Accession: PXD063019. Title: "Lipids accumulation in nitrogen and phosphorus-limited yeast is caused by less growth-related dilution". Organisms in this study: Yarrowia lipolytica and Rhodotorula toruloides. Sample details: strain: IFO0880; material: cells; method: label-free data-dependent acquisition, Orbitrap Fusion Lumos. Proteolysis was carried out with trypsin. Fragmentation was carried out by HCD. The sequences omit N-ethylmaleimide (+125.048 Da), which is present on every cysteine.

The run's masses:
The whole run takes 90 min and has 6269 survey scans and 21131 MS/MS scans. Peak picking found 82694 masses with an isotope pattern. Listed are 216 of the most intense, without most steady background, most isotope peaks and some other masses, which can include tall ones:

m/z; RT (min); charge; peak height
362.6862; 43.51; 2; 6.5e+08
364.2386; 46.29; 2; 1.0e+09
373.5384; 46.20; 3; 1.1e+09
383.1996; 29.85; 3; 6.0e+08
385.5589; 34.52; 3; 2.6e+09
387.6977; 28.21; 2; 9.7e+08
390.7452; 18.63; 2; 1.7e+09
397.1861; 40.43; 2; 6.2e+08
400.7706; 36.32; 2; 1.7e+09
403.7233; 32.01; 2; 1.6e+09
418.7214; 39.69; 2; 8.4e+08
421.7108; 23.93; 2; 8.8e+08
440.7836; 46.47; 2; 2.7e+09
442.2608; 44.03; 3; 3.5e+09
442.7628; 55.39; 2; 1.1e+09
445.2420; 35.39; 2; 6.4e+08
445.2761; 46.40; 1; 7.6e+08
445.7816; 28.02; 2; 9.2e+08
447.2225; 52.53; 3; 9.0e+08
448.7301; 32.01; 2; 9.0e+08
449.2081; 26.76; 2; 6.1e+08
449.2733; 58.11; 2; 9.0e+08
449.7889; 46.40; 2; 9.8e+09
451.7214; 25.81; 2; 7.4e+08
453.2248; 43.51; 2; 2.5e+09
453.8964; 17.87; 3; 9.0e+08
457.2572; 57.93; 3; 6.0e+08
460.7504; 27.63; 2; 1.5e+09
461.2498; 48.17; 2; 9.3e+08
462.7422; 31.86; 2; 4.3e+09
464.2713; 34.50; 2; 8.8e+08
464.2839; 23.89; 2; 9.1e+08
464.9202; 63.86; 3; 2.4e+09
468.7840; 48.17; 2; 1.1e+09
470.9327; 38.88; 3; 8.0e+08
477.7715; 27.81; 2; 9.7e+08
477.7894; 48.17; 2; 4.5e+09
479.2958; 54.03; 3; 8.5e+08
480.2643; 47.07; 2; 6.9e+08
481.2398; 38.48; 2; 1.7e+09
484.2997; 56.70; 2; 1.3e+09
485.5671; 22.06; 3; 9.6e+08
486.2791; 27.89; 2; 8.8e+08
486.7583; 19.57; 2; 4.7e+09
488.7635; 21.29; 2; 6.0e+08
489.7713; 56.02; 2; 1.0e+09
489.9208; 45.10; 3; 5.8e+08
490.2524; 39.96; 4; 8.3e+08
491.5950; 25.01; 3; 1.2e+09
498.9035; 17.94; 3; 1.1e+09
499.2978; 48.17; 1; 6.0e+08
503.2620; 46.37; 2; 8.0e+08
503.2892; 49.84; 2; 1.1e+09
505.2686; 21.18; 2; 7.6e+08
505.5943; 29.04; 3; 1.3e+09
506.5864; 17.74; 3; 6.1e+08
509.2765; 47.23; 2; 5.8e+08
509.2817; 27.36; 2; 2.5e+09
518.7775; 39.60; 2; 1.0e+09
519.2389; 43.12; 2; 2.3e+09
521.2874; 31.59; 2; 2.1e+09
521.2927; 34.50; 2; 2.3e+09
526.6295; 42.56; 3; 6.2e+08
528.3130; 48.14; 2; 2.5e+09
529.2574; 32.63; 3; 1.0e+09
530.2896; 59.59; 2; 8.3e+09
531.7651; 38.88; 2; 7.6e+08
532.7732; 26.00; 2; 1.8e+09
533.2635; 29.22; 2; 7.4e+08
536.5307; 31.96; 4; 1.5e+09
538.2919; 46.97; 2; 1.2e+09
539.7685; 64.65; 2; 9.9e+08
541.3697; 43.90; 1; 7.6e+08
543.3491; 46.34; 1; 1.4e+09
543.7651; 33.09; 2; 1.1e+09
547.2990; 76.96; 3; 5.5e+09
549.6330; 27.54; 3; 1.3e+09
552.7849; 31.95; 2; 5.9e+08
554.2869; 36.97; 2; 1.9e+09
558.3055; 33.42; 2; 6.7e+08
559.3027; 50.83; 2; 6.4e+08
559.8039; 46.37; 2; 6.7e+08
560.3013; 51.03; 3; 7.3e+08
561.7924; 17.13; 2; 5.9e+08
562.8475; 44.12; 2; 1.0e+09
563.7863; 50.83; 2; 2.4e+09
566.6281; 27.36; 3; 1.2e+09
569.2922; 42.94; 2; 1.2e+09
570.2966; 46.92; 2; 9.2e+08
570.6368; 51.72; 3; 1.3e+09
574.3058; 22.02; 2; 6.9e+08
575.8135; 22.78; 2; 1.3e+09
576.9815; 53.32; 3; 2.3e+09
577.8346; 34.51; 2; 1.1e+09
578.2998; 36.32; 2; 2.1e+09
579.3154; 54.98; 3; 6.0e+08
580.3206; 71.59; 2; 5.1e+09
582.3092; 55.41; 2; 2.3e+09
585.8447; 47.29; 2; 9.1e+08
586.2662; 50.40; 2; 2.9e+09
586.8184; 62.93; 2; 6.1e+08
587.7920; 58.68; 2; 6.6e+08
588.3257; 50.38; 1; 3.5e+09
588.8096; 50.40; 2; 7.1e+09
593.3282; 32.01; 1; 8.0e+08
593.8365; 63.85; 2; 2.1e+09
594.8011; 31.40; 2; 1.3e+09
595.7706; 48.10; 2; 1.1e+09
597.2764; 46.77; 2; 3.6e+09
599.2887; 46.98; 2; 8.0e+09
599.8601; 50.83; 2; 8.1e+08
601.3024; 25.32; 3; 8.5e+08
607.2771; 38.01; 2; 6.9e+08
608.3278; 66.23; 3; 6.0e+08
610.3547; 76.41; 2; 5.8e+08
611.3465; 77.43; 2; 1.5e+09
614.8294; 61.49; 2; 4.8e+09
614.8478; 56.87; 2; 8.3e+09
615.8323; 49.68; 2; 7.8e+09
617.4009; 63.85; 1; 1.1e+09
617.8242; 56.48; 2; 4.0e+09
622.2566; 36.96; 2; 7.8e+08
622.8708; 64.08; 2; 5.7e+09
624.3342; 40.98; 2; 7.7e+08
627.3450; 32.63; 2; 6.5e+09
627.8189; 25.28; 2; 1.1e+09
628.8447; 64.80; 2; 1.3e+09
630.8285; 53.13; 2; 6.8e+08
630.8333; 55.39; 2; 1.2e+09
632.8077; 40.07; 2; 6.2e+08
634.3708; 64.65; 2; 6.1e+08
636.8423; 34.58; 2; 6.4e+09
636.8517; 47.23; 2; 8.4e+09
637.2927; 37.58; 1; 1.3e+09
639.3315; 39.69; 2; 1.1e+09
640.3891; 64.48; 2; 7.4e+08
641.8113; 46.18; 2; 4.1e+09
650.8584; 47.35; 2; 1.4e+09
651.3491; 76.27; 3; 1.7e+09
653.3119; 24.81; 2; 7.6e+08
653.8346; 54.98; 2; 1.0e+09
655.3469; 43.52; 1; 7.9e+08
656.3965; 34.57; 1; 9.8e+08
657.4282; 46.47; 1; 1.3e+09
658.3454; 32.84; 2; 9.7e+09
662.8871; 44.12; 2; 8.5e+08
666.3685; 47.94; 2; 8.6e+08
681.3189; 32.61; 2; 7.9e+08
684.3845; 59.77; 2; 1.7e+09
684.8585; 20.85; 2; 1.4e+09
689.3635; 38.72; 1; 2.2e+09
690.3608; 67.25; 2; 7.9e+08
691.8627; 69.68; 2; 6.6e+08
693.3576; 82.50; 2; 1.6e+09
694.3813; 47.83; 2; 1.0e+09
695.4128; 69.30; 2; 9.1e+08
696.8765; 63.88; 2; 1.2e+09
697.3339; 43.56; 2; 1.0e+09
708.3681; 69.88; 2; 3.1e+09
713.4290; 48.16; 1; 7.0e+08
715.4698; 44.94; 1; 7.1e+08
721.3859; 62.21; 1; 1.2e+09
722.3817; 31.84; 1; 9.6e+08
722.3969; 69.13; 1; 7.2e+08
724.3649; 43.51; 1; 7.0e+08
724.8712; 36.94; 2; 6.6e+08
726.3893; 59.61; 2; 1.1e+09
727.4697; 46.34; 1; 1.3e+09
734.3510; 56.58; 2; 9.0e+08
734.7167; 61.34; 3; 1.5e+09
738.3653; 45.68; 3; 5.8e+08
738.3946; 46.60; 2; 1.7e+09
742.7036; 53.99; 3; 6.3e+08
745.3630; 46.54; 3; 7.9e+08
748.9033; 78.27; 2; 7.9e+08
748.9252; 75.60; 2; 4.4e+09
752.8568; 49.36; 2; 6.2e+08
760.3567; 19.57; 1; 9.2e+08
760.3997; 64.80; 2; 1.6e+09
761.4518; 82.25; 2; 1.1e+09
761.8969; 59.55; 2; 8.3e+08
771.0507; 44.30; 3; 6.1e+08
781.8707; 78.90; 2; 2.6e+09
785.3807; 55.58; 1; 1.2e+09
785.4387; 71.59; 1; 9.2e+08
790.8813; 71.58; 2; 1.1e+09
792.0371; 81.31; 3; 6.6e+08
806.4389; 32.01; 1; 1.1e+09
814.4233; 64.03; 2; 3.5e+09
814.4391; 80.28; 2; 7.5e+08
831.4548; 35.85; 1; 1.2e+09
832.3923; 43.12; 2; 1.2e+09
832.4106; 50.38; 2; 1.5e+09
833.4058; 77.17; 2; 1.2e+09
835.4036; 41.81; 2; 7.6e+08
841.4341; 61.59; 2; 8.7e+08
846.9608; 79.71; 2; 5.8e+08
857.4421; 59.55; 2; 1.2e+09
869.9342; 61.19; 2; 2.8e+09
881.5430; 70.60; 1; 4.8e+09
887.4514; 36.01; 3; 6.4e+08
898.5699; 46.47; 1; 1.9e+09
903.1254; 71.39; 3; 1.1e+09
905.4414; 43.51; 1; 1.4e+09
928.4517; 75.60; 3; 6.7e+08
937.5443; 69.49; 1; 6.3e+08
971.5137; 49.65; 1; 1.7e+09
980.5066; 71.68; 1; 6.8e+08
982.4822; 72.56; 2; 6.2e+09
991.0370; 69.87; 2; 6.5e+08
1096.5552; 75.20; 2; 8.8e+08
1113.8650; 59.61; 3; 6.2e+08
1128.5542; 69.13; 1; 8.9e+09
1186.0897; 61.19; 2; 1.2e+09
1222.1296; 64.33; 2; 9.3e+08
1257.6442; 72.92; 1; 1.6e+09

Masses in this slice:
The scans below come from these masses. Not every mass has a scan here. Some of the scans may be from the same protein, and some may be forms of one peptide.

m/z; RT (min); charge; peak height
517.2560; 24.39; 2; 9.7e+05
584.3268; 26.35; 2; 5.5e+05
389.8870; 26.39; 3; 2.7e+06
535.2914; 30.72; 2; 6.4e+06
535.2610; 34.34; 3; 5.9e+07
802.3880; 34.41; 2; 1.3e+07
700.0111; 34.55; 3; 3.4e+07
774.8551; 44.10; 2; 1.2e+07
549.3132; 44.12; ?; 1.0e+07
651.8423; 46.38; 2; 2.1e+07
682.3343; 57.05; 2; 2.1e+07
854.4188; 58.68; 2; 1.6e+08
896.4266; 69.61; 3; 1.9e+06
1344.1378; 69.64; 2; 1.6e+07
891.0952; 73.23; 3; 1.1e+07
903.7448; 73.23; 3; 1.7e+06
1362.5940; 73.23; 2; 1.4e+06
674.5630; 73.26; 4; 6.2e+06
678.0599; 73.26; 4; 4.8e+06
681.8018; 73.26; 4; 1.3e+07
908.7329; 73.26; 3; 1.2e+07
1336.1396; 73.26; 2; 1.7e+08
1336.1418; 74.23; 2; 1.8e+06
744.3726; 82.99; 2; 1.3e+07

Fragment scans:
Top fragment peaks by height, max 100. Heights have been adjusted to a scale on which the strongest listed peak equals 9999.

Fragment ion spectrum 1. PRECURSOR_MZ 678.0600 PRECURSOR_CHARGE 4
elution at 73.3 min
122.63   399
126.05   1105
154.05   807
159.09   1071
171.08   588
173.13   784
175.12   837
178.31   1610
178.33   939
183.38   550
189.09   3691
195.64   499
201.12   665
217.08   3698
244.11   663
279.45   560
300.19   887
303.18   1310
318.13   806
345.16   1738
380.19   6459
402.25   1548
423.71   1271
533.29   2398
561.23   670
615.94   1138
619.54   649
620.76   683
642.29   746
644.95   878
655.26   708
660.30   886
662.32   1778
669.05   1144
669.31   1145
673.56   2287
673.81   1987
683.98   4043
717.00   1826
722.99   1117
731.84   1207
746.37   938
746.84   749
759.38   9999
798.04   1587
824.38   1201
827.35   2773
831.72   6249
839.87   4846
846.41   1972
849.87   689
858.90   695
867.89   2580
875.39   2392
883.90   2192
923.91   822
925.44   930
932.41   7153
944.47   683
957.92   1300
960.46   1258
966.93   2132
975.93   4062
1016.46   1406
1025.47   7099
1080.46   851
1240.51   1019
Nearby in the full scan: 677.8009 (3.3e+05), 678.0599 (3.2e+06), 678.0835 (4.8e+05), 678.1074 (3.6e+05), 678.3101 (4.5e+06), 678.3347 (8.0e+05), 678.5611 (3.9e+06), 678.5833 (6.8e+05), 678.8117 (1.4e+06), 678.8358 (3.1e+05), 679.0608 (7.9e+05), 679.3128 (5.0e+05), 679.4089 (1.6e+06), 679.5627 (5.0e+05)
Possible sequences: {"SETGWVPSVIGGGVQADANSPEMVQR, carrying a calcium ion in place of two protons (+37.947 Da) at an undetermined site": "very likely"}
Protein: BY PROTMAP: gi|472587272|gb|EMS24771.1| translation initiation factor eIF-4F [Rhodosporidium toruloides NP11] gi|647401199|emb|CDR47281.1| RHTO0S14e01486g1_1 [Rhodosporidium toruloides] (FGENESH: predicted gene_2.561, A0A0K3CEB0)
Annotation:
ion	m/z
y1+	175.12
y2+	303.18
y3+	402.25
y4+	533.29
y5+	662.32
y6+	759.38
y6++	380.19
y7+	846.41
y7++	423.71
y8+	960.46
y16++	827.35
y17++	883.90
y20++	1025.47
b2+	217.08
b3+	318.13
b5+	561.23
b6+	660.30
y20-H2O++	1016.46
b6-H2O+	642.29
b9-H2O+	925.44
a2+	189.09
prec-H2O++++	673.56
prec-NH3++++	673.81
int(GW)	244.11
int(SVI)	300.19
int(TGW)	345.16
imm W	159.09

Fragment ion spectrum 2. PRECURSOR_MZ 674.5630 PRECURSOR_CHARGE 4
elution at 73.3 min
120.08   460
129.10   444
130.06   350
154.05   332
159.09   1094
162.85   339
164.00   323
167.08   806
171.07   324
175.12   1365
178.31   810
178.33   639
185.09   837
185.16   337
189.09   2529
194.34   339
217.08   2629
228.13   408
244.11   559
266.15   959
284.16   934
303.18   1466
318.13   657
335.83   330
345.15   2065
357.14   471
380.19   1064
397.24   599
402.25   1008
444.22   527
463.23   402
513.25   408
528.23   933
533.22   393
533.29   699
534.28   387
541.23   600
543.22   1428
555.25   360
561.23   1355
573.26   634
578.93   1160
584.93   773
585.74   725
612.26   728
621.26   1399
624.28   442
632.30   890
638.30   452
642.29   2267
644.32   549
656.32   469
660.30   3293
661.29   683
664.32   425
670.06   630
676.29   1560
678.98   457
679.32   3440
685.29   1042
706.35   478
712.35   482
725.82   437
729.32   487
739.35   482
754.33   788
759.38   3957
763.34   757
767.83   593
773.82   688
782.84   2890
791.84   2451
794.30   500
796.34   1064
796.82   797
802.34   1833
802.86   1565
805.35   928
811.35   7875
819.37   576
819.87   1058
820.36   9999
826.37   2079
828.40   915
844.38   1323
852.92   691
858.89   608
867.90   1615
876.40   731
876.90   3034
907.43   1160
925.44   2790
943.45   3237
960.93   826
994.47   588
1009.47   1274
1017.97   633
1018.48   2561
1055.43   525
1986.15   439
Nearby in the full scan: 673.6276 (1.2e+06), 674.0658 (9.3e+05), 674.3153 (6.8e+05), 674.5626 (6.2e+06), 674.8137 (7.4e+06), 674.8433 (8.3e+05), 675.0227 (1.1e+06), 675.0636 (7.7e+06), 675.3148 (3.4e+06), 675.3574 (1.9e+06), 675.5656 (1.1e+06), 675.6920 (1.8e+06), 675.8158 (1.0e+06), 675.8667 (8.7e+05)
Possible sequences: unidentified

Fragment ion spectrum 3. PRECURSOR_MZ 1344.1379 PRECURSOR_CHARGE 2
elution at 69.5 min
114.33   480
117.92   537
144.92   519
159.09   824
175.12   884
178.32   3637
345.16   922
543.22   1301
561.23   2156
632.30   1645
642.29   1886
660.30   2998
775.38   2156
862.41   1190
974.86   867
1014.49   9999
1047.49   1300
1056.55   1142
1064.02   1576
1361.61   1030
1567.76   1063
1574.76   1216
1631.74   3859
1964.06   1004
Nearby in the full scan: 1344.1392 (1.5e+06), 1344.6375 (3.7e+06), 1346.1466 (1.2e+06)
Compared with scan 1, the neutral mass is about 21.95 Da lighter. Shared peaks include that scan's b5+, b6+ and y1+. Moved by the same mass, divided by the ion's charge: that scan's y20++ to 1014.49.
Possible sequences: {"SETGWVPSVIGGGVQADANSPEM[Oxidation]VQR": "very likely"}
Protein: BY PROTMAP: gi|472587272|gb|EMS24771.1| translation initiation factor eIF-4F [Rhodosporidium toruloides NP11] gi|647401199|emb|CDR47281.1| RHTO0S14e01486g1_1 [Rhodosporidium toruloides] (FGENESH: predicted gene_2.561, A0A0K3CEB0)
Annotation:
ion	m/z
y1+	175.12
y6+	775.38
y7+	862.41
y9+	1047.49
y12+	1361.61
y16+	1631.74
y20++	1014.49
y21++	1064.02
b5+	561.23
b6+	660.30
b10+	1056.55
y16-CH4SO+	1567.76
b5-H2O+	543.22
b6-H2O+	642.29
a6+	632.30
int(TGW)	345.16
imm W	159.09

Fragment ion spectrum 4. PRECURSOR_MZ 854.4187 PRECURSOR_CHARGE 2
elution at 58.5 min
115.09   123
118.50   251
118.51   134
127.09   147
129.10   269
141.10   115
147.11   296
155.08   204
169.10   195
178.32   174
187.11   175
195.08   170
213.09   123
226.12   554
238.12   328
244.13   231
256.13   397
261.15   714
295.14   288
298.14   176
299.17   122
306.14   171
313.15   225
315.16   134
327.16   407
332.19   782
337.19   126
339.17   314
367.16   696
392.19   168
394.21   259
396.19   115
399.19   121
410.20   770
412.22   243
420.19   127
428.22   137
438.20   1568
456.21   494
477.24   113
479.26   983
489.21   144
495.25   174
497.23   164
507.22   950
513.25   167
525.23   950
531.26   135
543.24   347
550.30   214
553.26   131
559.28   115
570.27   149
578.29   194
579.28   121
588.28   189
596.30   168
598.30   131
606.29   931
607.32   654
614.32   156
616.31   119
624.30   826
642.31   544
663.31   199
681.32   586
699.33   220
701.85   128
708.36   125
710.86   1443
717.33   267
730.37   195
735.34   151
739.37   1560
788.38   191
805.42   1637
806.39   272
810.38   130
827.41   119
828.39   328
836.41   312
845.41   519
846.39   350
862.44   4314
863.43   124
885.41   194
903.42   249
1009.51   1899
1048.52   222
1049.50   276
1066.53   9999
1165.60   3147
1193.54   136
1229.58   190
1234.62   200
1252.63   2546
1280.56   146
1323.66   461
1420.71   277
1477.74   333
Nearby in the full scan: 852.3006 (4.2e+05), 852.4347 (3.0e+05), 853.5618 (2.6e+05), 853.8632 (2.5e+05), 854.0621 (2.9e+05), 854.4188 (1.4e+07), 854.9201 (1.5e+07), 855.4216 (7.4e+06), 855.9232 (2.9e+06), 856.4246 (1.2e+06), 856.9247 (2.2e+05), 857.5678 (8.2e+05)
Possible sequences: {"ETGPASVGFGPTGAFANK": "near certain"}
Protein: BY PROTMAP: gi|472587272|gb|EMS24771.1| translation initiation factor eIF-4F [Rhodosporidium toruloides NP11] gi|647401199|emb|CDR47281.1| RHTO0S14e01486g1_1 [Rhodosporidium toruloides] (FGENESH: predicted gene_2.561, A0A0K3CEB0)
Annotation:
ion	m/z
y1+	147.11
y2+	261.15
y3+	332.19
y4+	479.26
y5+	550.30
y6+	607.32
y7+	708.36
y8+	805.42
y9+	862.44
y10+	1009.51
y11+	1066.53
y12+	1165.60
y13+	1252.63
y14+	1323.66
y15+	1420.71
y15++	710.86
y16+	1477.74
y16++	739.37
b5+	456.21
b6+	543.24
b7+	642.31
b8+	699.33
b9+	846.39
b10+	903.42
b14+	1229.58
y1-H2O+	129.10
y2-NH3+	244.13
y3-NH3+	315.16
y11-H2O+	1048.52
y11-NH3+	1049.50
y13-H2O+	1234.62
y15-H2O++	701.85
y16-H2O++	730.37
b2-H2O+	213.09
b4-H2O+	367.16
b5-H2O+	438.20
b6-H2O+	525.23
b7-H2O+	624.30
b8-H2O+	681.32
b9-H2O+	828.39
b10-H2O+	885.41
a5+	428.22
a7+	614.32
prec-H2O++	845.41
int(GP-CO)	127.09
int(PA-CO)	141.10
int(GP)	155.08
int(PA)	169.10
int(SV)	187.11
int(GPA)	226.12
int(TGP-H2O)	238.12
int(TGP)	256.13
int(GPAS)	313.15
int(TGPA)	327.16
int(PASVG)	412.22
int(PASVGF)	559.28

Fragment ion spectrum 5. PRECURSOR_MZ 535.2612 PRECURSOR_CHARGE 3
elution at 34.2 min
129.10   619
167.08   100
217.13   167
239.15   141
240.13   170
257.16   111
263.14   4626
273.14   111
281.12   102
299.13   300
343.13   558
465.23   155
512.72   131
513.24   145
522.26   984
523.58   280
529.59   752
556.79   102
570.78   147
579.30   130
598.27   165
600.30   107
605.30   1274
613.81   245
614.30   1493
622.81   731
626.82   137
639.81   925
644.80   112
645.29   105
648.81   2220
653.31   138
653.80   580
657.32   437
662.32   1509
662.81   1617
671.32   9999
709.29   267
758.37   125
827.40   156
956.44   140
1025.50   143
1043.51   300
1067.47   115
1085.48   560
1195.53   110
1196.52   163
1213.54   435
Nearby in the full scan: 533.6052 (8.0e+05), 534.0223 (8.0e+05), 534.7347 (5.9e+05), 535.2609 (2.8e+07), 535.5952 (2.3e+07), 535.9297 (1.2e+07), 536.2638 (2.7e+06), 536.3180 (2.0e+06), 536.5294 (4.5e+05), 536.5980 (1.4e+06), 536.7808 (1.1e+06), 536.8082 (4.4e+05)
Possible sequences: {"KQEESRPSTPSNPF": "near certain"}
Protein: BY PROTMAP: gi|472587272|gb|EMS24771.1| translation initiation factor eIF-4F [Rhodosporidium toruloides NP11] gi|647401199|emb|CDR47281.1| RHTO0S14e01486g1_1 [Rhodosporidium toruloides] (FGENESH: predicted gene_2.561, A0A0K3CEB0)
Annotation:
ion	m/z
y2+	263.14
y6+	662.32
b2+	257.16
b6+	758.37
b9+	1043.51
b9++	522.26
b10++	570.78
b11++	614.30
b12++	671.32
y6-NH3+	645.29
b2-H2O+	239.15
b2-NH3+	240.13
b9-H2O+	1025.50
b11-H2O++	605.30
b12-NH3++	662.81
prec-NH3+++	529.59
int(PSN-H2O)	281.12
int(PSN)	299.13

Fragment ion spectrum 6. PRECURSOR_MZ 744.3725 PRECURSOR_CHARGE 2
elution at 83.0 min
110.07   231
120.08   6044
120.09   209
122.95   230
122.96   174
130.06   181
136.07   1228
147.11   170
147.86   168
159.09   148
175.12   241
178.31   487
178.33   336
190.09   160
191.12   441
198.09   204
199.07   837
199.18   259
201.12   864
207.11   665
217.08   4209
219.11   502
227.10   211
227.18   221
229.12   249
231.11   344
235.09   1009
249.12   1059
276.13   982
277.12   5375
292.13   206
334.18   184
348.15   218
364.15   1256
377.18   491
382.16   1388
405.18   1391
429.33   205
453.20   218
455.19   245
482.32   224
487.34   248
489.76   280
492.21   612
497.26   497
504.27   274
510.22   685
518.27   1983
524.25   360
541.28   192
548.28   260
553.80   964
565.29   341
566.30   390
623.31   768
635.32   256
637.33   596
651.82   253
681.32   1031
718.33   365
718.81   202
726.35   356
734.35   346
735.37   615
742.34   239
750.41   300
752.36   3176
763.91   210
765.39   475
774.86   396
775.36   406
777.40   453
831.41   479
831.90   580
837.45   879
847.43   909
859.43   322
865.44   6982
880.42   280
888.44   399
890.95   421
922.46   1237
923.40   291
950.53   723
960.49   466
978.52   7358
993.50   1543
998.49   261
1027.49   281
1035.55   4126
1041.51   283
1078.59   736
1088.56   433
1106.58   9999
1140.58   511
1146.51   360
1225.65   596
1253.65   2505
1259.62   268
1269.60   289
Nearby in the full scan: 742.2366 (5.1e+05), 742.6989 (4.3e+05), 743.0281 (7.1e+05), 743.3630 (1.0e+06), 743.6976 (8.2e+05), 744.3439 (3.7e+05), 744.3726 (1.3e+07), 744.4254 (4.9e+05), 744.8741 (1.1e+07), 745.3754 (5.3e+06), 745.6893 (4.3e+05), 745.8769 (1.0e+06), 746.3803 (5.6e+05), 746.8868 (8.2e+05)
Possible sequences: {"DILSHDALIGAFES": "near certain"}
Protein: BY PROTMAP: gi|472587272|gb|EMS24771.1| translation initiation factor eIF-4F [Rhodosporidium toruloides NP11] gi|647401199|emb|CDR47281.1| RHTO0S14e01486g1_1 [Rhodosporidium toruloides] (FGENESH: predicted gene_2.561, A0A0K3CEB0)
Annotation:
ion	m/z
y2+	235.09
y3+	382.16
y4+	453.20
y5+	510.22
y6+	623.31
y9+	922.46
y12+	1259.62
b2+	229.12
b5+	566.30
b6+	681.32
b7+	752.36
b8+	865.44
b9+	978.52
b9++	489.76
b10+	1035.55
b10++	518.27
b11+	1106.58
b11++	553.80
b12+	1253.65
y2-H2O+	217.08
y3-H2O+	364.15
y5-H2O+	492.21
y10-H2O+	1041.51
b5-H2O+	548.28
b7-H2O+	734.35
b8-H2O+	847.43
b11-H2O+	1088.56
a2+	201.12
a8+	837.45
a9+	950.53
a11+	1078.59
a12+	1225.65
prec-H2O++	735.37
int(AF-CO)	191.12
int(IL-CO)	199.18
int(AF)	219.11
int(IL)	227.18
int(FE-CO)	249.12
int(GAF)	276.13
int(FE)	277.12
int(AFE)	348.15
int(GAFE)	405.18
imm H	110.07
imm F	120.08

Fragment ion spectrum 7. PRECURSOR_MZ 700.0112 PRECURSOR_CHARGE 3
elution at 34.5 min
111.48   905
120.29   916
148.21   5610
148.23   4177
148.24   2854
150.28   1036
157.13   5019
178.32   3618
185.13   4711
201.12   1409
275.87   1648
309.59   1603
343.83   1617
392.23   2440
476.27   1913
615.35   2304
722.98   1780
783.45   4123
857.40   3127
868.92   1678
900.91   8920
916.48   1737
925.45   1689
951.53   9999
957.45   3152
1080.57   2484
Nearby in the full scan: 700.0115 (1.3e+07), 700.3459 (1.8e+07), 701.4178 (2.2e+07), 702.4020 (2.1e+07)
Possible sequences: {"ALLSGGGDM[Oxidation]AEEPAPASQRPK": "very likely"}
Protein: BY PROTMAP: gi|472587272|gb|EMS24771.1| translation initiation factor eIF-4F [Rhodosporidium toruloides NP11] gi|647401199|emb|CDR47281.1| RHTO0S14e01486g1_1 [Rhodosporidium toruloides] (FGENESH: predicted gene_2.561, A0A0K3CEB0)
Annotation:
ion	m/z
y5+	615.35
y7+	783.45
y7++	392.23
y9+	951.53
y9++	476.27
y10+	1080.57
y17++	857.40
y18++	900.91
y19++	957.45
b2+	185.13
y18-CH4SO++	868.92
y19-CH4SO++	925.45
a2+	157.13
int(LS)	201.12

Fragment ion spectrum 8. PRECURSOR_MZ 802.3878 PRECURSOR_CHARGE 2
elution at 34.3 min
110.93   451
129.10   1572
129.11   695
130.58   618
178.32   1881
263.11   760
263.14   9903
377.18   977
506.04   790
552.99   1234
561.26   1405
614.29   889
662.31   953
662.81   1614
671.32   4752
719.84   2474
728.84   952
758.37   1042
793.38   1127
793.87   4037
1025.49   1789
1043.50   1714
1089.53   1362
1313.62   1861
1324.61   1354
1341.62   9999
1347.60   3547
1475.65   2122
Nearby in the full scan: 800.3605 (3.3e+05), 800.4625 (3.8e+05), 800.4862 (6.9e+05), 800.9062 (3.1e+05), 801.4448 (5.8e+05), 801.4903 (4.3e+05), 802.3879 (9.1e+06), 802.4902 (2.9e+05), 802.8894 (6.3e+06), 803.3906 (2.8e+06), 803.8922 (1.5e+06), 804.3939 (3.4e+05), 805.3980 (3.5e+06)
The same neutral mass as scan 5, at another charge and at about the same time. The peaks in common include that scan's b6+, b9+, b11++, b12++, y2+ and y6+.
Possible sequences: {"KQEESRPSTPSNPF": "near certain"}
Protein: BY PROTMAP: gi|472587272|gb|EMS24771.1| translation initiation factor eIF-4F [Rhodosporidium toruloides NP11] gi|647401199|emb|CDR47281.1| RHTO0S14e01486g1_1 [Rhodosporidium toruloides] (FGENESH: predicted gene_2.561, A0A0K3CEB0)
Annotation:
ion	m/z
y2+	263.14
y3+	377.18
y5+	561.26
y6+	662.31
y10+	1089.53
y12+	1347.60
y13+	1475.65
b6+	758.37
b9+	1043.50
b11++	614.29
b12+	1341.62
b12++	671.32
b13++	719.84
b9-H2O+	1025.49
b12-NH3+	1324.61
b12-NH3++	662.81
prec-H2O++	793.38
prec-NH3++	793.87
imm R	129.11

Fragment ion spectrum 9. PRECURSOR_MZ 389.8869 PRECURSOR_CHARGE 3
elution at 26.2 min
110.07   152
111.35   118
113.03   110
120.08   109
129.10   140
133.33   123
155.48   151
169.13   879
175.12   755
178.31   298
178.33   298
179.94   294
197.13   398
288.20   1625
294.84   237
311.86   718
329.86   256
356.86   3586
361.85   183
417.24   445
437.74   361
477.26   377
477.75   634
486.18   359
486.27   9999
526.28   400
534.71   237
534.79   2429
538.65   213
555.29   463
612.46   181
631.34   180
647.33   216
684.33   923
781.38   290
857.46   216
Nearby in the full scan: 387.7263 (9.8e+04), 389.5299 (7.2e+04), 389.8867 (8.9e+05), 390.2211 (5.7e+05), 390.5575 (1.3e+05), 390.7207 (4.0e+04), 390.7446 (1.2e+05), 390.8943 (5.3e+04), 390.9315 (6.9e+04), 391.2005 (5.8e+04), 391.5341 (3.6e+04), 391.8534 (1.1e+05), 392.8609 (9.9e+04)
Possible sequences: {"VPPSRVDEIR": "near certain"}
Protein: BY PROTMAP: gi|472587272|gb|EMS24771.1| translation initiation factor eIF-4F [Rhodosporidium toruloides NP11] gi|647401199|emb|CDR47281.1| RHTO0S14e01486g1_1 [Rhodosporidium toruloides] (FGENESH: predicted gene_2.561, A0A0K3CEB0)
Annotation:
ion	m/z
y1+	175.12
y2+	288.20
y3+	417.24
y5+	631.34
y7++	437.74
y8++	486.27
y9++	534.79
y9+++	356.86
b2+	197.13
y7-NH3+	857.46
y8-H2O++	477.26
y8-NH3++	477.75
y9-NH3++	526.28
a2+	169.13
int(PSRVD)	555.29
int(PSRVDE)	684.33

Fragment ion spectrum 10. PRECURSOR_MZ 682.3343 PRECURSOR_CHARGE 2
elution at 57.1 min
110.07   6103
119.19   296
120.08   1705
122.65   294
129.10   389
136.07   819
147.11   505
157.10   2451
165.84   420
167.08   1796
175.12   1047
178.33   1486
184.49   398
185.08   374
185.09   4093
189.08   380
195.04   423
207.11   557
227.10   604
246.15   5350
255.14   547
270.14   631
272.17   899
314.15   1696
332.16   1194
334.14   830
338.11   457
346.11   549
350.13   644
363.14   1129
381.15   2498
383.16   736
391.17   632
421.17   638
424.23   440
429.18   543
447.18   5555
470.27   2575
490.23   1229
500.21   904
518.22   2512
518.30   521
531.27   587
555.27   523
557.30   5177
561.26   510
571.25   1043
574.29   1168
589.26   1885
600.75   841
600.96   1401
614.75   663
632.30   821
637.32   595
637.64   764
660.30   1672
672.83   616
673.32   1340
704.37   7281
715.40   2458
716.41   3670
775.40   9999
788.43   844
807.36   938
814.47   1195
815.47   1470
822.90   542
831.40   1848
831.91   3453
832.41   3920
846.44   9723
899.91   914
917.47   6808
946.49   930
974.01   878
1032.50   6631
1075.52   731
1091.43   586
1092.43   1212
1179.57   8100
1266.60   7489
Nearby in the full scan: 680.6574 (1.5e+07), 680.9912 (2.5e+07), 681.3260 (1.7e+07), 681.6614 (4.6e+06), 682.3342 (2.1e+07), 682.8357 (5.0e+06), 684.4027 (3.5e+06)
Possible sequences: {"PSFDAAAFSPTPR": "near certain"}
Protein: BY PROTMAP: gi|472587272|gb|EMS24771.1| translation initiation factor eIF-4F [Rhodosporidium toruloides NP11] gi|647401199|emb|CDR47281.1| RHTO0S14e01486g1_1 [Rhodosporidium toruloides] (FGENESH: predicted gene_2.561, A0A0K3CEB0)
Annotation:
ion	m/z
y1+	175.12
y2+	272.17
y4+	470.27
y5+	557.30
y6+	704.37
y7+	775.40
y8+	846.44
y9+	917.47
y10+	1032.50
y11+	1179.57
y12+	1266.60
b2+	185.09
b3+	332.16
b4+	447.18
b5+	518.22
b6+	589.26
b7+	660.30
b8+	807.36
y2-NH3+	255.14
b2-H2O+	167.08
b3-H2O+	314.15
b4-H2O+	429.18
b5-H2O+	500.21
b6-H2O+	571.25
a2+	157.10
a5+	490.23
a7+	632.30
prec-H2O++	673.32
int(FDA)	334.14
int(SFD)	350.13
int(SFDA)	421.17
imm F	120.08

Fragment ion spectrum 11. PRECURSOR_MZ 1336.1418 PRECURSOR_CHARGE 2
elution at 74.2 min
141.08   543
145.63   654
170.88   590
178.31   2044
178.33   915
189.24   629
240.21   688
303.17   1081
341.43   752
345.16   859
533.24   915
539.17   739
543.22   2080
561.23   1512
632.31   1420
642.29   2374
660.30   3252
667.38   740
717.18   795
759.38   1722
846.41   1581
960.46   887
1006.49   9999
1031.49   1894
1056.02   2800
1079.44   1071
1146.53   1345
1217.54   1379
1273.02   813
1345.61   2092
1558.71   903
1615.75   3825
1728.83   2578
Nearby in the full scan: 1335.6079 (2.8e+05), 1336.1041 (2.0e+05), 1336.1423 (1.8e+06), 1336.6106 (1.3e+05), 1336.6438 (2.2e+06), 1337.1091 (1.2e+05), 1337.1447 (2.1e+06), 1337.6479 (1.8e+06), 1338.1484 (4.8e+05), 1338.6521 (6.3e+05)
Relative to scan 3, the neutral mass is about 15.99 Da lighter. Recurring here: that scan's b5+ and b6+. Moved by the same mass: that scan's y6+ to 759.38, y7+ to 846.41, y9+ to 1031.49, y12+ to 1345.61, y16+ to 1615.75.
Possible sequences: {"SETGWVPSVIGGGVQADANSPEMVQR": "near certain"}
Protein: BY PROTMAP: gi|472587272|gb|EMS24771.1| translation initiation factor eIF-4F [Rhodosporidium toruloides NP11] gi|647401199|emb|CDR47281.1| RHTO0S14e01486g1_1 [Rhodosporidium toruloides] (FGENESH: predicted gene_2.561, A0A0K3CEB0)
Annotation:
ion	m/z
y2+	303.17
y6+	759.38
y7+	846.41
y8+	960.46
y9+	1031.49
y10+	1146.53
y12+	1345.61
y16+	1615.75
y17+	1728.83
y20++	1006.49
y21++	1056.02
b5+	561.23
b6+	660.30
b5-H2O+	543.22
b6-H2O+	642.29
a6+	632.31
int(TGW)	345.16

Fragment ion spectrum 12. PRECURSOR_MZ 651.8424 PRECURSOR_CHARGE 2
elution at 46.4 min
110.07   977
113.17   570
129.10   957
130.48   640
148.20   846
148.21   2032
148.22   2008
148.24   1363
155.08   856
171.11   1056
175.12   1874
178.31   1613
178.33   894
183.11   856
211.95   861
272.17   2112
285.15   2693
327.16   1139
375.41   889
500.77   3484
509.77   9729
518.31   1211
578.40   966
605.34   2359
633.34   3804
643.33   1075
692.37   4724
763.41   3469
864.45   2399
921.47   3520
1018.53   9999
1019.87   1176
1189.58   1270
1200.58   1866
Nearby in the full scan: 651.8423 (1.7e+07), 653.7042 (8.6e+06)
Possible sequences: {"LGNPGTASSFVPR": "near certain"}
Protein: BY PROTMAP: gi|472587272|gb|EMS24771.1| translation initiation factor eIF-4F [Rhodosporidium toruloides NP11] gi|647401199|emb|CDR47281.1| RHTO0S14e01486g1_1 [Rhodosporidium toruloides] (FGENESH: predicted gene_2.561, A0A0K3CEB0)
Annotation:
ion	m/z
y1+	175.12
y2+	272.17
y4+	518.31
y5+	605.34
y6+	692.37
y7+	763.41
y8+	864.45
y9+	921.47
y10+	1018.53
y10++	509.77
y12+	1189.58
b2+	171.11
b3+	285.15
y10-H2O++	500.77
prec-NH3++	643.33
int(PG)	155.08
int(PGTA)	327.16

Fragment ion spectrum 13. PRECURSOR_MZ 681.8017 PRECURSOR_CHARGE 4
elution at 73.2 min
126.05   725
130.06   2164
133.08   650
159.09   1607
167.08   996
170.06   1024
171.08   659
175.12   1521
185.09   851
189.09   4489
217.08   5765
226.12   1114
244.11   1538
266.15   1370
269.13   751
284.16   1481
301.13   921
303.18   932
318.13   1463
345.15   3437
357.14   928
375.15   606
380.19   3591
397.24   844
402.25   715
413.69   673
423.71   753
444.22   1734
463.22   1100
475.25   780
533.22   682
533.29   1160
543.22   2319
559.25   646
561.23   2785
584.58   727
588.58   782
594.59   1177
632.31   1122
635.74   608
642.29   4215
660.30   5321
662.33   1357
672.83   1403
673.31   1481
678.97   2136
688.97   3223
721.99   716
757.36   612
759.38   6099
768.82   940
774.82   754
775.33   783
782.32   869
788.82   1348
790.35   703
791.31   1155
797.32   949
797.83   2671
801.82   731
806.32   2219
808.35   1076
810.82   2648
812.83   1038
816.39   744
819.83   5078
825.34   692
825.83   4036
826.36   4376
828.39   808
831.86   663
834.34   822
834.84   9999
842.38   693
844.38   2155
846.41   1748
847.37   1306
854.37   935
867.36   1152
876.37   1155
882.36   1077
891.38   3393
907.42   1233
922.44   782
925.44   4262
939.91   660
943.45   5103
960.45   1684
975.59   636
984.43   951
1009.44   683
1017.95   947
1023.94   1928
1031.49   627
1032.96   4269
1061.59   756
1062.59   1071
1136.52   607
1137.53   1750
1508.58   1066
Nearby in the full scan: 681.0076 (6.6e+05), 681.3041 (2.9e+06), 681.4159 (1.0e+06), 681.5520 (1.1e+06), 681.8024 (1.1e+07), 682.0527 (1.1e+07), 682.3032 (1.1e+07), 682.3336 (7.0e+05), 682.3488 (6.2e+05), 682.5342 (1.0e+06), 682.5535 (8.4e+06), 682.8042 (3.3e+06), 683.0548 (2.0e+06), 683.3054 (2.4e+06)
Against scan 11, the neutral mass is about 52.91 Da heavier. The peaks in common include scan 11's b5+, b6+, y2+, y6+, y7+, y8+ and y9+. Shifted by that mass, divided by the ion's charge: scan 11's y20++ to 1032.96.
Possible sequences: {"SETGWVPSVIGGGVQADANSPEMVQR, carrying an iron(III) ion in place of three protons (+52.911 Da) at an undetermined site": "very likely"}
Protein: BY PROTMAP: gi|472587272|gb|EMS24771.1| translation initiation factor eIF-4F [Rhodosporidium toruloides NP11] gi|647401199|emb|CDR47281.1| RHTO0S14e01486g1_1 [Rhodosporidium toruloides] (FGENESH: predicted gene_2.561, A0A0K3CEB0)
Annotation:
ion	m/z
y1+	175.12
y2+	303.18
y3+	402.25
y4+	533.29
y5+	662.33
y6+	759.38
y6++	380.19
y7+	846.41
y7++	423.71
y8+	960.45
y9+	1031.49
y11++	635.74
y15++	806.32
y16++	834.84
y17++	891.38
y19++	984.43
y20++	1032.96
b2+	217.08
b3+	318.13
b4+	375.15
b5+	561.23
b6+	660.30
b7+	757.36
b8+	844.38
b9+	943.45
y7-H2O+	828.39
y14-H2O++	768.82
y15-H2O++	797.32
y16-H2O++	825.83
y17-H2O++	882.36
y20-H2O++	1023.94
b4-H2O+	357.14
b5-H2O+	543.22
b6-H2O+	642.29
b8-H2O+	826.36
b9-H2O+	925.44
a2+	189.09
a6+	632.31
a8+	816.39
int(PS-H2O)	167.08
int(PS)	185.09
int(GW)	244.11
int(VPS-H2O)	266.15
int(VPS)	284.16
int(TGW)	345.15
int(PSVI)	397.24
int(TGWV)	444.22
imm W	159.09

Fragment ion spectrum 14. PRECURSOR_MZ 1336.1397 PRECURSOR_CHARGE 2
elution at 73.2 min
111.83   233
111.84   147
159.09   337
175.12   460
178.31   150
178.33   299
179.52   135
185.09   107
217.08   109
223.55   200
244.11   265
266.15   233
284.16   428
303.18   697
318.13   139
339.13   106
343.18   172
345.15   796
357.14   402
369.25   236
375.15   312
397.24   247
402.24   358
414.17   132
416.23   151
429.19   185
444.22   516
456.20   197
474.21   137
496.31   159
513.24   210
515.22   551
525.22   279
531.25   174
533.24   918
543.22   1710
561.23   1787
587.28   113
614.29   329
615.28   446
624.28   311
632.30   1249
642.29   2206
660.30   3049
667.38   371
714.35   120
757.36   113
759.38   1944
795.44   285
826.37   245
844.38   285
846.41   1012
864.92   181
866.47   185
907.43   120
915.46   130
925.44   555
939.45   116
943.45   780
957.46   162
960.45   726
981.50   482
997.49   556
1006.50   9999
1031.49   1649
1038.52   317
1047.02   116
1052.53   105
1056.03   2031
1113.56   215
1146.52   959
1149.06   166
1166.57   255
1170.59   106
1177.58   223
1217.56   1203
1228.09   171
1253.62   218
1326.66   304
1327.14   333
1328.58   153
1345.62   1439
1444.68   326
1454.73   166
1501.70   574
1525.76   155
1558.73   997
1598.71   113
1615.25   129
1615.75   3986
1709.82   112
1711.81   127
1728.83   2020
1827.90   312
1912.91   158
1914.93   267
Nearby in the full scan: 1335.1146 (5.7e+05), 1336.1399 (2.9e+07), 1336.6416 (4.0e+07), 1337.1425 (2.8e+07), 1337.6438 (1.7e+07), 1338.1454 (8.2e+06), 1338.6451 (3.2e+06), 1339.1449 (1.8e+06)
The same precursor as scan 11. Shared peaks include that scan's y8+, y9+, y10+, y12+, y16+, y17+, y20++ and y21++.
Possible sequences: {"SETGWVPSVIGGGVQADANSPEMVQR": "near certain"}
Protein: BY PROTMAP: gi|472587272|gb|EMS24771.1| translation initiation factor eIF-4F [Rhodosporidium toruloides NP11] gi|647401199|emb|CDR47281.1| RHTO0S14e01486g1_1 [Rhodosporidium toruloides] (FGENESH: predicted gene_2.561, A0A0K3CEB0)
Annotation:
ion	m/z
y1+	175.12
y2+	303.18
y3+	402.24
y6+	759.38
y7+	846.41
y8+	960.45
y9+	1031.49
y10+	1146.52
y11+	1217.56
y12+	1345.62
y13+	1444.68
y14+	1501.70
y15+	1558.73
y16+	1615.75
y17+	1728.83
y17++	864.92
y18+	1827.90
y19+	1914.93
y20++	1006.50
y21++	1056.03
y23++	1177.58
b2+	217.08
b3+	318.13
b4+	375.15
b5+	561.23
b6+	660.30
b7+	757.36
b8+	844.38
b9+	943.45
b11+	1113.56
b12+	1170.59
b14+	1326.66
b15+	1454.73
b16+	1525.76
b18+	1711.81
b20+	1912.91
y12-NH3+	1328.58
y16-NH3+	1598.71
y20-H2O++	997.49
y21-H2O++	1047.02
b4-H2O+	357.14
b5-H2O+	543.22
b6-H2O+	642.29
b8-H2O+	826.37
b9-H2O+	925.44
b10-H2O+	1038.52
a5+	533.24
a6+	632.30
a9+	915.46
prec-H2O++	1327.14
int(PS)	185.09
int(GW)	244.11
int(VPS-H2O)	266.15
int(VPS)	284.16
int(GWV)	343.18
int(TGW)	345.15
int(PSVI)	397.24
int(TGWV)	444.22
imm W	159.09

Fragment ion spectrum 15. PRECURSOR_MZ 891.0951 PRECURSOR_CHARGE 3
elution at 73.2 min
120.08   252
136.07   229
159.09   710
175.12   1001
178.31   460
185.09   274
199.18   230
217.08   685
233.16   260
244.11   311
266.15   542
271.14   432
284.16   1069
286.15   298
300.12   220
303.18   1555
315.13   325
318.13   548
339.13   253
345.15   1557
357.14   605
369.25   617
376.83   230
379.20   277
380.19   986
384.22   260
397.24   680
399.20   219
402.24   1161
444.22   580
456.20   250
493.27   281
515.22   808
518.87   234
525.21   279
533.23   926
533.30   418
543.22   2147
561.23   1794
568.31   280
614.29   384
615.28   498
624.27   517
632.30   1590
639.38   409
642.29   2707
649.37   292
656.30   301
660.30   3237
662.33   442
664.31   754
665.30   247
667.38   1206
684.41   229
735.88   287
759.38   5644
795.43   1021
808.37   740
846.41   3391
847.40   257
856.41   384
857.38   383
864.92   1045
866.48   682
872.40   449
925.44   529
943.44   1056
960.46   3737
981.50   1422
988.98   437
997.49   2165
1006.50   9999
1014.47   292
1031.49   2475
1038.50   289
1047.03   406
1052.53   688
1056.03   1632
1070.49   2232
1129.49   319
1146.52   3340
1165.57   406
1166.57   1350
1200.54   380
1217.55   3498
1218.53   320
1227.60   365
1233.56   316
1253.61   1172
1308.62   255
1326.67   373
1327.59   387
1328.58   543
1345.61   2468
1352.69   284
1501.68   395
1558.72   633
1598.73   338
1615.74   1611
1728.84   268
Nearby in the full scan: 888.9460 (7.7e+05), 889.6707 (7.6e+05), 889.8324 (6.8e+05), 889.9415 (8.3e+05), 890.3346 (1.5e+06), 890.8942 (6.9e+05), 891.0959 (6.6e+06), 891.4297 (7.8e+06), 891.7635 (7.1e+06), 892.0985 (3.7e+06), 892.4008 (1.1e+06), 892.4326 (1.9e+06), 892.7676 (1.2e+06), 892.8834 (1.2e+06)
Same neutral mass as scan 14, at another charge and at about the same time. Recurring here: scan 14's y11+, y12+, y15+, y16+, y17+, y17++, y20++ and y21++.
Possible sequences: {"SETGWVPSVIGGGVQADANSPEMVQR": "near certain"}
Protein: BY PROTMAP: gi|472587272|gb|EMS24771.1| translation initiation factor eIF-4F [Rhodosporidium toruloides NP11] gi|647401199|emb|CDR47281.1| RHTO0S14e01486g1_1 [Rhodosporidium toruloides] (FGENESH: predicted gene_2.561, A0A0K3CEB0)
Annotation:
ion	m/z
y1+	175.12
y2+	303.18
y3+	402.24
y5+	662.33
y6+	759.38
y6++	380.19
y7+	846.41
y8+	960.46
y9+	1031.49
y10+	1146.52
y11+	1217.55
y12+	1345.61
y15+	1558.72
y16+	1615.74
y16++	808.37
y17+	1728.84
y17++	864.92
y20++	1006.50
y21++	1056.03
b2+	217.08
b3+	318.13
b5+	561.23
b6+	660.30
b9+	943.44
b13+	1227.60
b14+	1326.67
y2-NH3+	286.15
y9-NH3+	1014.47
y10-NH3+	1129.49
y11-NH3+	1200.54
y12-H2O+	1327.59
y12-NH3+	1328.58
y12-H2O++	664.31
y16-NH3+	1598.73
y17-NH3++	856.41
y20-H2O++	997.49
y21-H2O++	1047.03
b3-H2O+	300.12
b4-H2O+	357.14
b5-H2O+	543.22
b6-H2O+	642.29
b9-H2O+	925.44
a5+	533.23
a6+	632.30
int(PS)	185.09
int(GW)	244.11
int(VPS-H2O)	266.15
int(GGGV)	271.14
int(VPS)	284.16
int(QAD)	315.13
int(TGW)	345.15
int(PSVI)	397.24
int(TGWV)	444.22
imm W	159.09

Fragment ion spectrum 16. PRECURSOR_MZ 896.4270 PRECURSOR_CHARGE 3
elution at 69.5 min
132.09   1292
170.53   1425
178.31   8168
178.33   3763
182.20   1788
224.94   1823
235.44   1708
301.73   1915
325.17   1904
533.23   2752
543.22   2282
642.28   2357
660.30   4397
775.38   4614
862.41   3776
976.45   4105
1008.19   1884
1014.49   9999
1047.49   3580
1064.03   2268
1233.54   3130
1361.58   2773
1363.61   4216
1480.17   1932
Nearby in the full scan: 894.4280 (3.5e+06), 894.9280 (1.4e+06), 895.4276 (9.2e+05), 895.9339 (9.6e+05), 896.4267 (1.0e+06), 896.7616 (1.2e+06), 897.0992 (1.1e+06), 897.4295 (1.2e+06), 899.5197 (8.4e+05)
Same neutral mass as scan 3, at another charge and at about the same time. Shared peaks include scan 3's b6+, y6+, y7+, y9+, y20++ and y21++.
Possible sequences: {"SETGWVPSVIGGGVQADANSPEM[Oxidation]VQR": "very likely"}
Protein: BY PROTMAP: gi|472587272|gb|EMS24771.1| translation initiation factor eIF-4F [Rhodosporidium toruloides NP11] gi|647401199|emb|CDR47281.1| RHTO0S14e01486g1_1 [Rhodosporidium toruloides] (FGENESH: predicted gene_2.561, A0A0K3CEB0)
Annotation:
ion	m/z
y6+	775.38
y7+	862.41
y8+	976.45
y9+	1047.49
y11+	1233.54
y20++	1014.49
y21++	1064.03
b6+	660.30
b5-H2O+	543.22
b6-H2O+	642.28

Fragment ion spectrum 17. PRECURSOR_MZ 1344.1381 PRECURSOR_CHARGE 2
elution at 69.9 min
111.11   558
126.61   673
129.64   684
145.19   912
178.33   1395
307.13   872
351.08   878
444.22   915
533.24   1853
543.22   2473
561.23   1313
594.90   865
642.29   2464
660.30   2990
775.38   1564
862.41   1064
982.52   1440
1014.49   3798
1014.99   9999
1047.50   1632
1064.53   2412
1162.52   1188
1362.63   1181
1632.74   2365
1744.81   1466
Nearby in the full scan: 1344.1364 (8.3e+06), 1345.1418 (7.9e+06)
Same precursor as scan 3 and at about the same time. Recurring here: scan 3's b5+, b6+, y6+, y7+, y9+ and y20++.
Possible sequences: {"SETGWVPSVIGGGVQADANSPEM[Oxidation]VQR": "very likely"}
Protein: BY PROTMAP: gi|472587272|gb|EMS24771.1| translation initiation factor eIF-4F [Rhodosporidium toruloides NP11] gi|647401199|emb|CDR47281.1| RHTO0S14e01486g1_1 [Rhodosporidium toruloides] (FGENESH: predicted gene_2.561, A0A0K3CEB0)
Annotation:
ion	m/z
y6+	775.38
y7+	862.41
y9+	1047.50
y10+	1162.52
y17+	1744.81
y20++	1014.49
b5+	561.23
b6+	660.30
b5-H2O+	543.22
b6-H2O+	642.29
a5+	533.24

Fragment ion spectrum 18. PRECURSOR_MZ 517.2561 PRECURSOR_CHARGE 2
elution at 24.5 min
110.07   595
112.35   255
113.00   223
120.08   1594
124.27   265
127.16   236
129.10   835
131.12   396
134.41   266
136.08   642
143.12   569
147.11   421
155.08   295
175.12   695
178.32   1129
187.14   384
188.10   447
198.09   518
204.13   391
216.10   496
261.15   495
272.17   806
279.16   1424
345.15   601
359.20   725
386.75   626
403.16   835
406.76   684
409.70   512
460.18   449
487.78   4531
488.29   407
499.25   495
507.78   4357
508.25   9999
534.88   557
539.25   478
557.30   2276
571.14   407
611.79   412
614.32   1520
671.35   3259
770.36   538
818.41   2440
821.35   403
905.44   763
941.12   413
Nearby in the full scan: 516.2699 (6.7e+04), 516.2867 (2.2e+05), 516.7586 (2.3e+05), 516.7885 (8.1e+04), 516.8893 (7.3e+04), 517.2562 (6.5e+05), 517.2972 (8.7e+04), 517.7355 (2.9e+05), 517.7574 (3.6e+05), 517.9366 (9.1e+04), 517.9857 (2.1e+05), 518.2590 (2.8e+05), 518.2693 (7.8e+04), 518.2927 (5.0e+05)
Possible sequences: {"QSFGGPTSPR": "near certain"}
Protein: BY PROTMAP: gi|472587272|gb|EMS24771.1| translation initiation factor eIF-4F [Rhodosporidium toruloides NP11] gi|647401199|emb|CDR47281.1| RHTO0S14e01486g1_1 [Rhodosporidium toruloides] (FGENESH: predicted gene_2.561, A0A0K3CEB0)
Annotation:
ion	m/z
y1+	175.12
y2+	272.17
y3+	359.20
y5+	557.30
y5++	279.16
y6+	614.32
y7+	671.35
y8+	818.41
y8++	409.70
y9+	905.44
b2+	216.10
b2-H2O+	198.09
b3-H2O+	345.15
b4-NH3+	403.16
b5-NH3+	460.18
a2+	188.10
prec-H2O++	508.25
int(GP)	155.08
imm F	120.08

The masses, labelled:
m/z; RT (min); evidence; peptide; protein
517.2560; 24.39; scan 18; QSFGGPTSPR; BY PROTMAP: gi|472587272|gb|EMS24771.1| translation initiation factor eIF-4F [Rhodosporidium toruloides NP11] gi|647401199|emb|CDR47281.1| RHTO0S14e01486g1_1 [Rhodosporidium toruloides] (A0A0K3CEB0)
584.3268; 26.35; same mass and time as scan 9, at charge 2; VPPSRVDEIR; BY PROTMAP: gi|472587272|gb|EMS24771.1| translation initiation factor eIF-4F [Rhodosporidium toruloides NP11] gi|647401199|emb|CDR47281.1| RHTO0S14e01486g1_1 [Rhodosporidium toruloides] (A0A0K3CEB0)
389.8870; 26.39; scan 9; VPPSRVDEIR; BY PROTMAP: gi|472587272|gb|EMS24771.1| translation initiation factor eIF-4F [Rhodosporidium toruloides NP11] gi|647401199|emb|CDR47281.1| RHTO0S14e01486g1_1 [Rhodosporidium toruloides] (A0A0K3CEB0)
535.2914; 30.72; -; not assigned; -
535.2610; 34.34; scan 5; KQEESRPSTPSNPF; BY PROTMAP: gi|472587272|gb|EMS24771.1| translation initiation factor eIF-4F [Rhodosporidium toruloides NP11] gi|647401199|emb|CDR47281.1| RHTO0S14e01486g1_1 [Rhodosporidium toruloides] (A0A0K3CEB0)
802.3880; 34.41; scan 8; KQEESRPSTPSNPF; BY PROTMAP: gi|472587272|gb|EMS24771.1| translation initiation factor eIF-4F [Rhodosporidium toruloides NP11] gi|647401199|emb|CDR47281.1| RHTO0S14e01486g1_1 [Rhodosporidium toruloides] (A0A0K3CEB0)
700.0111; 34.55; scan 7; ALLSGGGDM[Oxidation]AEEPAPASQRPK; BY PROTMAP: gi|472587272|gb|EMS24771.1| translation initiation factor eIF-4F [Rhodosporidium toruloides NP11] gi|647401199|emb|CDR47281.1| RHTO0S14e01486g1_1 [Rhodosporidium toruloides] (A0A0K3CEB0)
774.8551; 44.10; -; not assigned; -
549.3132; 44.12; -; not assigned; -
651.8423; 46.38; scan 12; LGNPGTASSFVPR; BY PROTMAP: gi|472587272|gb|EMS24771.1| translation initiation factor eIF-4F [Rhodosporidium toruloides NP11] gi|647401199|emb|CDR47281.1| RHTO0S14e01486g1_1 [Rhodosporidium toruloides] (A0A0K3CEB0)
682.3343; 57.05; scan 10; PSFDAAAFSPTPR; BY PROTMAP: gi|472587272|gb|EMS24771.1| translation initiation factor eIF-4F [Rhodosporidium toruloides NP11] gi|647401199|emb|CDR47281.1| RHTO0S14e01486g1_1 [Rhodosporidium toruloides] (A0A0K3CEB0)
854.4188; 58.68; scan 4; ETGPASVGFGPTGAFANK; BY PROTMAP: gi|472587272|gb|EMS24771.1| translation initiation factor eIF-4F [Rhodosporidium toruloides NP11] gi|647401199|emb|CDR47281.1| RHTO0S14e01486g1_1 [Rhodosporidium toruloides] (A0A0K3CEB0)
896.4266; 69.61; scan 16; SETGWVPSVIGGGVQADANSPEM[Oxidation]VQR; BY PROTMAP: gi|472587272|gb|EMS24771.1| translation initiation factor eIF-4F [Rhodosporidium toruloides NP11] gi|647401199|emb|CDR47281.1| RHTO0S14e01486g1_1 [Rhodosporidium toruloides] (A0A0K3CEB0)
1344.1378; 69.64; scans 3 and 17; SETGWVPSVIGGGVQADANSPEM[Oxidation]VQR; BY PROTMAP: gi|472587272|gb|EMS24771.1| translation initiation factor eIF-4F [Rhodosporidium toruloides NP11] gi|647401199|emb|CDR47281.1| RHTO0S14e01486g1_1 [Rhodosporidium toruloides] (A0A0K3CEB0)
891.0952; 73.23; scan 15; SETGWVPSVIGGGVQADANSPEMVQR; BY PROTMAP: gi|472587272|gb|EMS24771.1| translation initiation factor eIF-4F [Rhodosporidium toruloides NP11] gi|647401199|emb|CDR47281.1| RHTO0S14e01486g1_1 [Rhodosporidium toruloides] (A0A0K3CEB0)
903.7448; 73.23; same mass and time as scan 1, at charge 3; SETGWVPSVIGGGVQADANSPEMVQR with a calcium ion in place of two protons (+37.947 Da); the site is not settled; BY PROTMAP: gi|472587272|gb|EMS24771.1| translation initiation factor eIF-4F [Rhodosporidium toruloides NP11] gi|647401199|emb|CDR47281.1| RHTO0S14e01486g1_1 [Rhodosporidium toruloides] (A0A0K3CEB0)
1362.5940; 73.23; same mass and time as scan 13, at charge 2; SETGWVPSVIGGGVQADANSPEMVQR plus an iron(III) ion in place of three protons (+52.911 Da), site not determined; BY PROTMAP: gi|472587272|gb|EMS24771.1| translation initiation factor eIF-4F [Rhodosporidium toruloides NP11] gi|647401199|emb|CDR47281.1| RHTO0S14e01486g1_1 [Rhodosporidium toruloides] (A0A0K3CEB0)
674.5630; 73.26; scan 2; not assigned; -
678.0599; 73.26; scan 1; SETGWVPSVIGGGVQADANSPEMVQR with a calcium ion in place of two protons (+37.947 Da); the site is not settled; BY PROTMAP: gi|472587272|gb|EMS24771.1| translation initiation factor eIF-4F [Rhodosporidium toruloides NP11] gi|647401199|emb|CDR47281.1| RHTO0S14e01486g1_1 [Rhodosporidium toruloides] (A0A0K3CEB0)
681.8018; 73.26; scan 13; SETGWVPSVIGGGVQADANSPEMVQR and an iron(III) ion in place of three protons (+52.911 Da), position not fixed by the fragments; BY PROTMAP: gi|472587272|gb|EMS24771.1| translation initiation factor eIF-4F [Rhodosporidium toruloides NP11] gi|647401199|emb|CDR47281.1| RHTO0S14e01486g1_1 [Rhodosporidium toruloides] (A0A0K3CEB0)
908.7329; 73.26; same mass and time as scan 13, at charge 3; SETGWVPSVIGGGVQADANSPEMVQR and an iron(III) ion in place of three protons (+52.911 Da), position not fixed by the fragments; BY PROTMAP: gi|472587272|gb|EMS24771.1| translation initiation factor eIF-4F [Rhodosporidium toruloides NP11] gi|647401199|emb|CDR47281.1| RHTO0S14e01486g1_1 [Rhodosporidium toruloides] (A0A0K3CEB0)
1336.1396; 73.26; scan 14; SETGWVPSVIGGGVQADANSPEMVQR; BY PROTMAP: gi|472587272|gb|EMS24771.1| translation initiation factor eIF-4F [Rhodosporidium toruloides NP11] gi|647401199|emb|CDR47281.1| RHTO0S14e01486g1_1 [Rhodosporidium toruloides] (A0A0K3CEB0)
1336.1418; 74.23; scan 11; SETGWVPSVIGGGVQADANSPEMVQR; BY PROTMAP: gi|472587272|gb|EMS24771.1| translation initiation factor eIF-4F [Rhodosporidium toruloides NP11] gi|647401199|emb|CDR47281.1| RHTO0S14e01486g1_1 [Rhodosporidium toruloides] (A0A0K3CEB0)
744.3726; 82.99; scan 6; DILSHDALIGAFES; BY PROTMAP: gi|472587272|gb|EMS24771.1| translation initiation factor eIF-4F [Rhodosporidium toruloides NP11] gi|647401199|emb|CDR47281.1| RHTO0S14e01486g1_1 [Rhodosporidium toruloides] (A0A0K3CEB0)

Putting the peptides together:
- Scans 1, 3, 4, 5, 6, 7, 8, 9, 10, 11, 12, 13, 14, 15, 16, 17 and 18: 9 peptides of BY PROTMAP: gi|472587272|gb|EMS24771.1| translation initiation factor eIF-4F [Rhodosporidium toruloides NP11] gi|647401199|emb|CDR47281.1| RHTO0S14e01486g1_1 [Rhodosporidium toruloides] (FGENESH: predicted gene_2.561, A0A0K3CEB0). These scans cover residues 257-266, 379-391, 485-494, 640-652, 1121-1146, 1499-1516, 1520-1554 and 1664-1677 of its 1744 residues.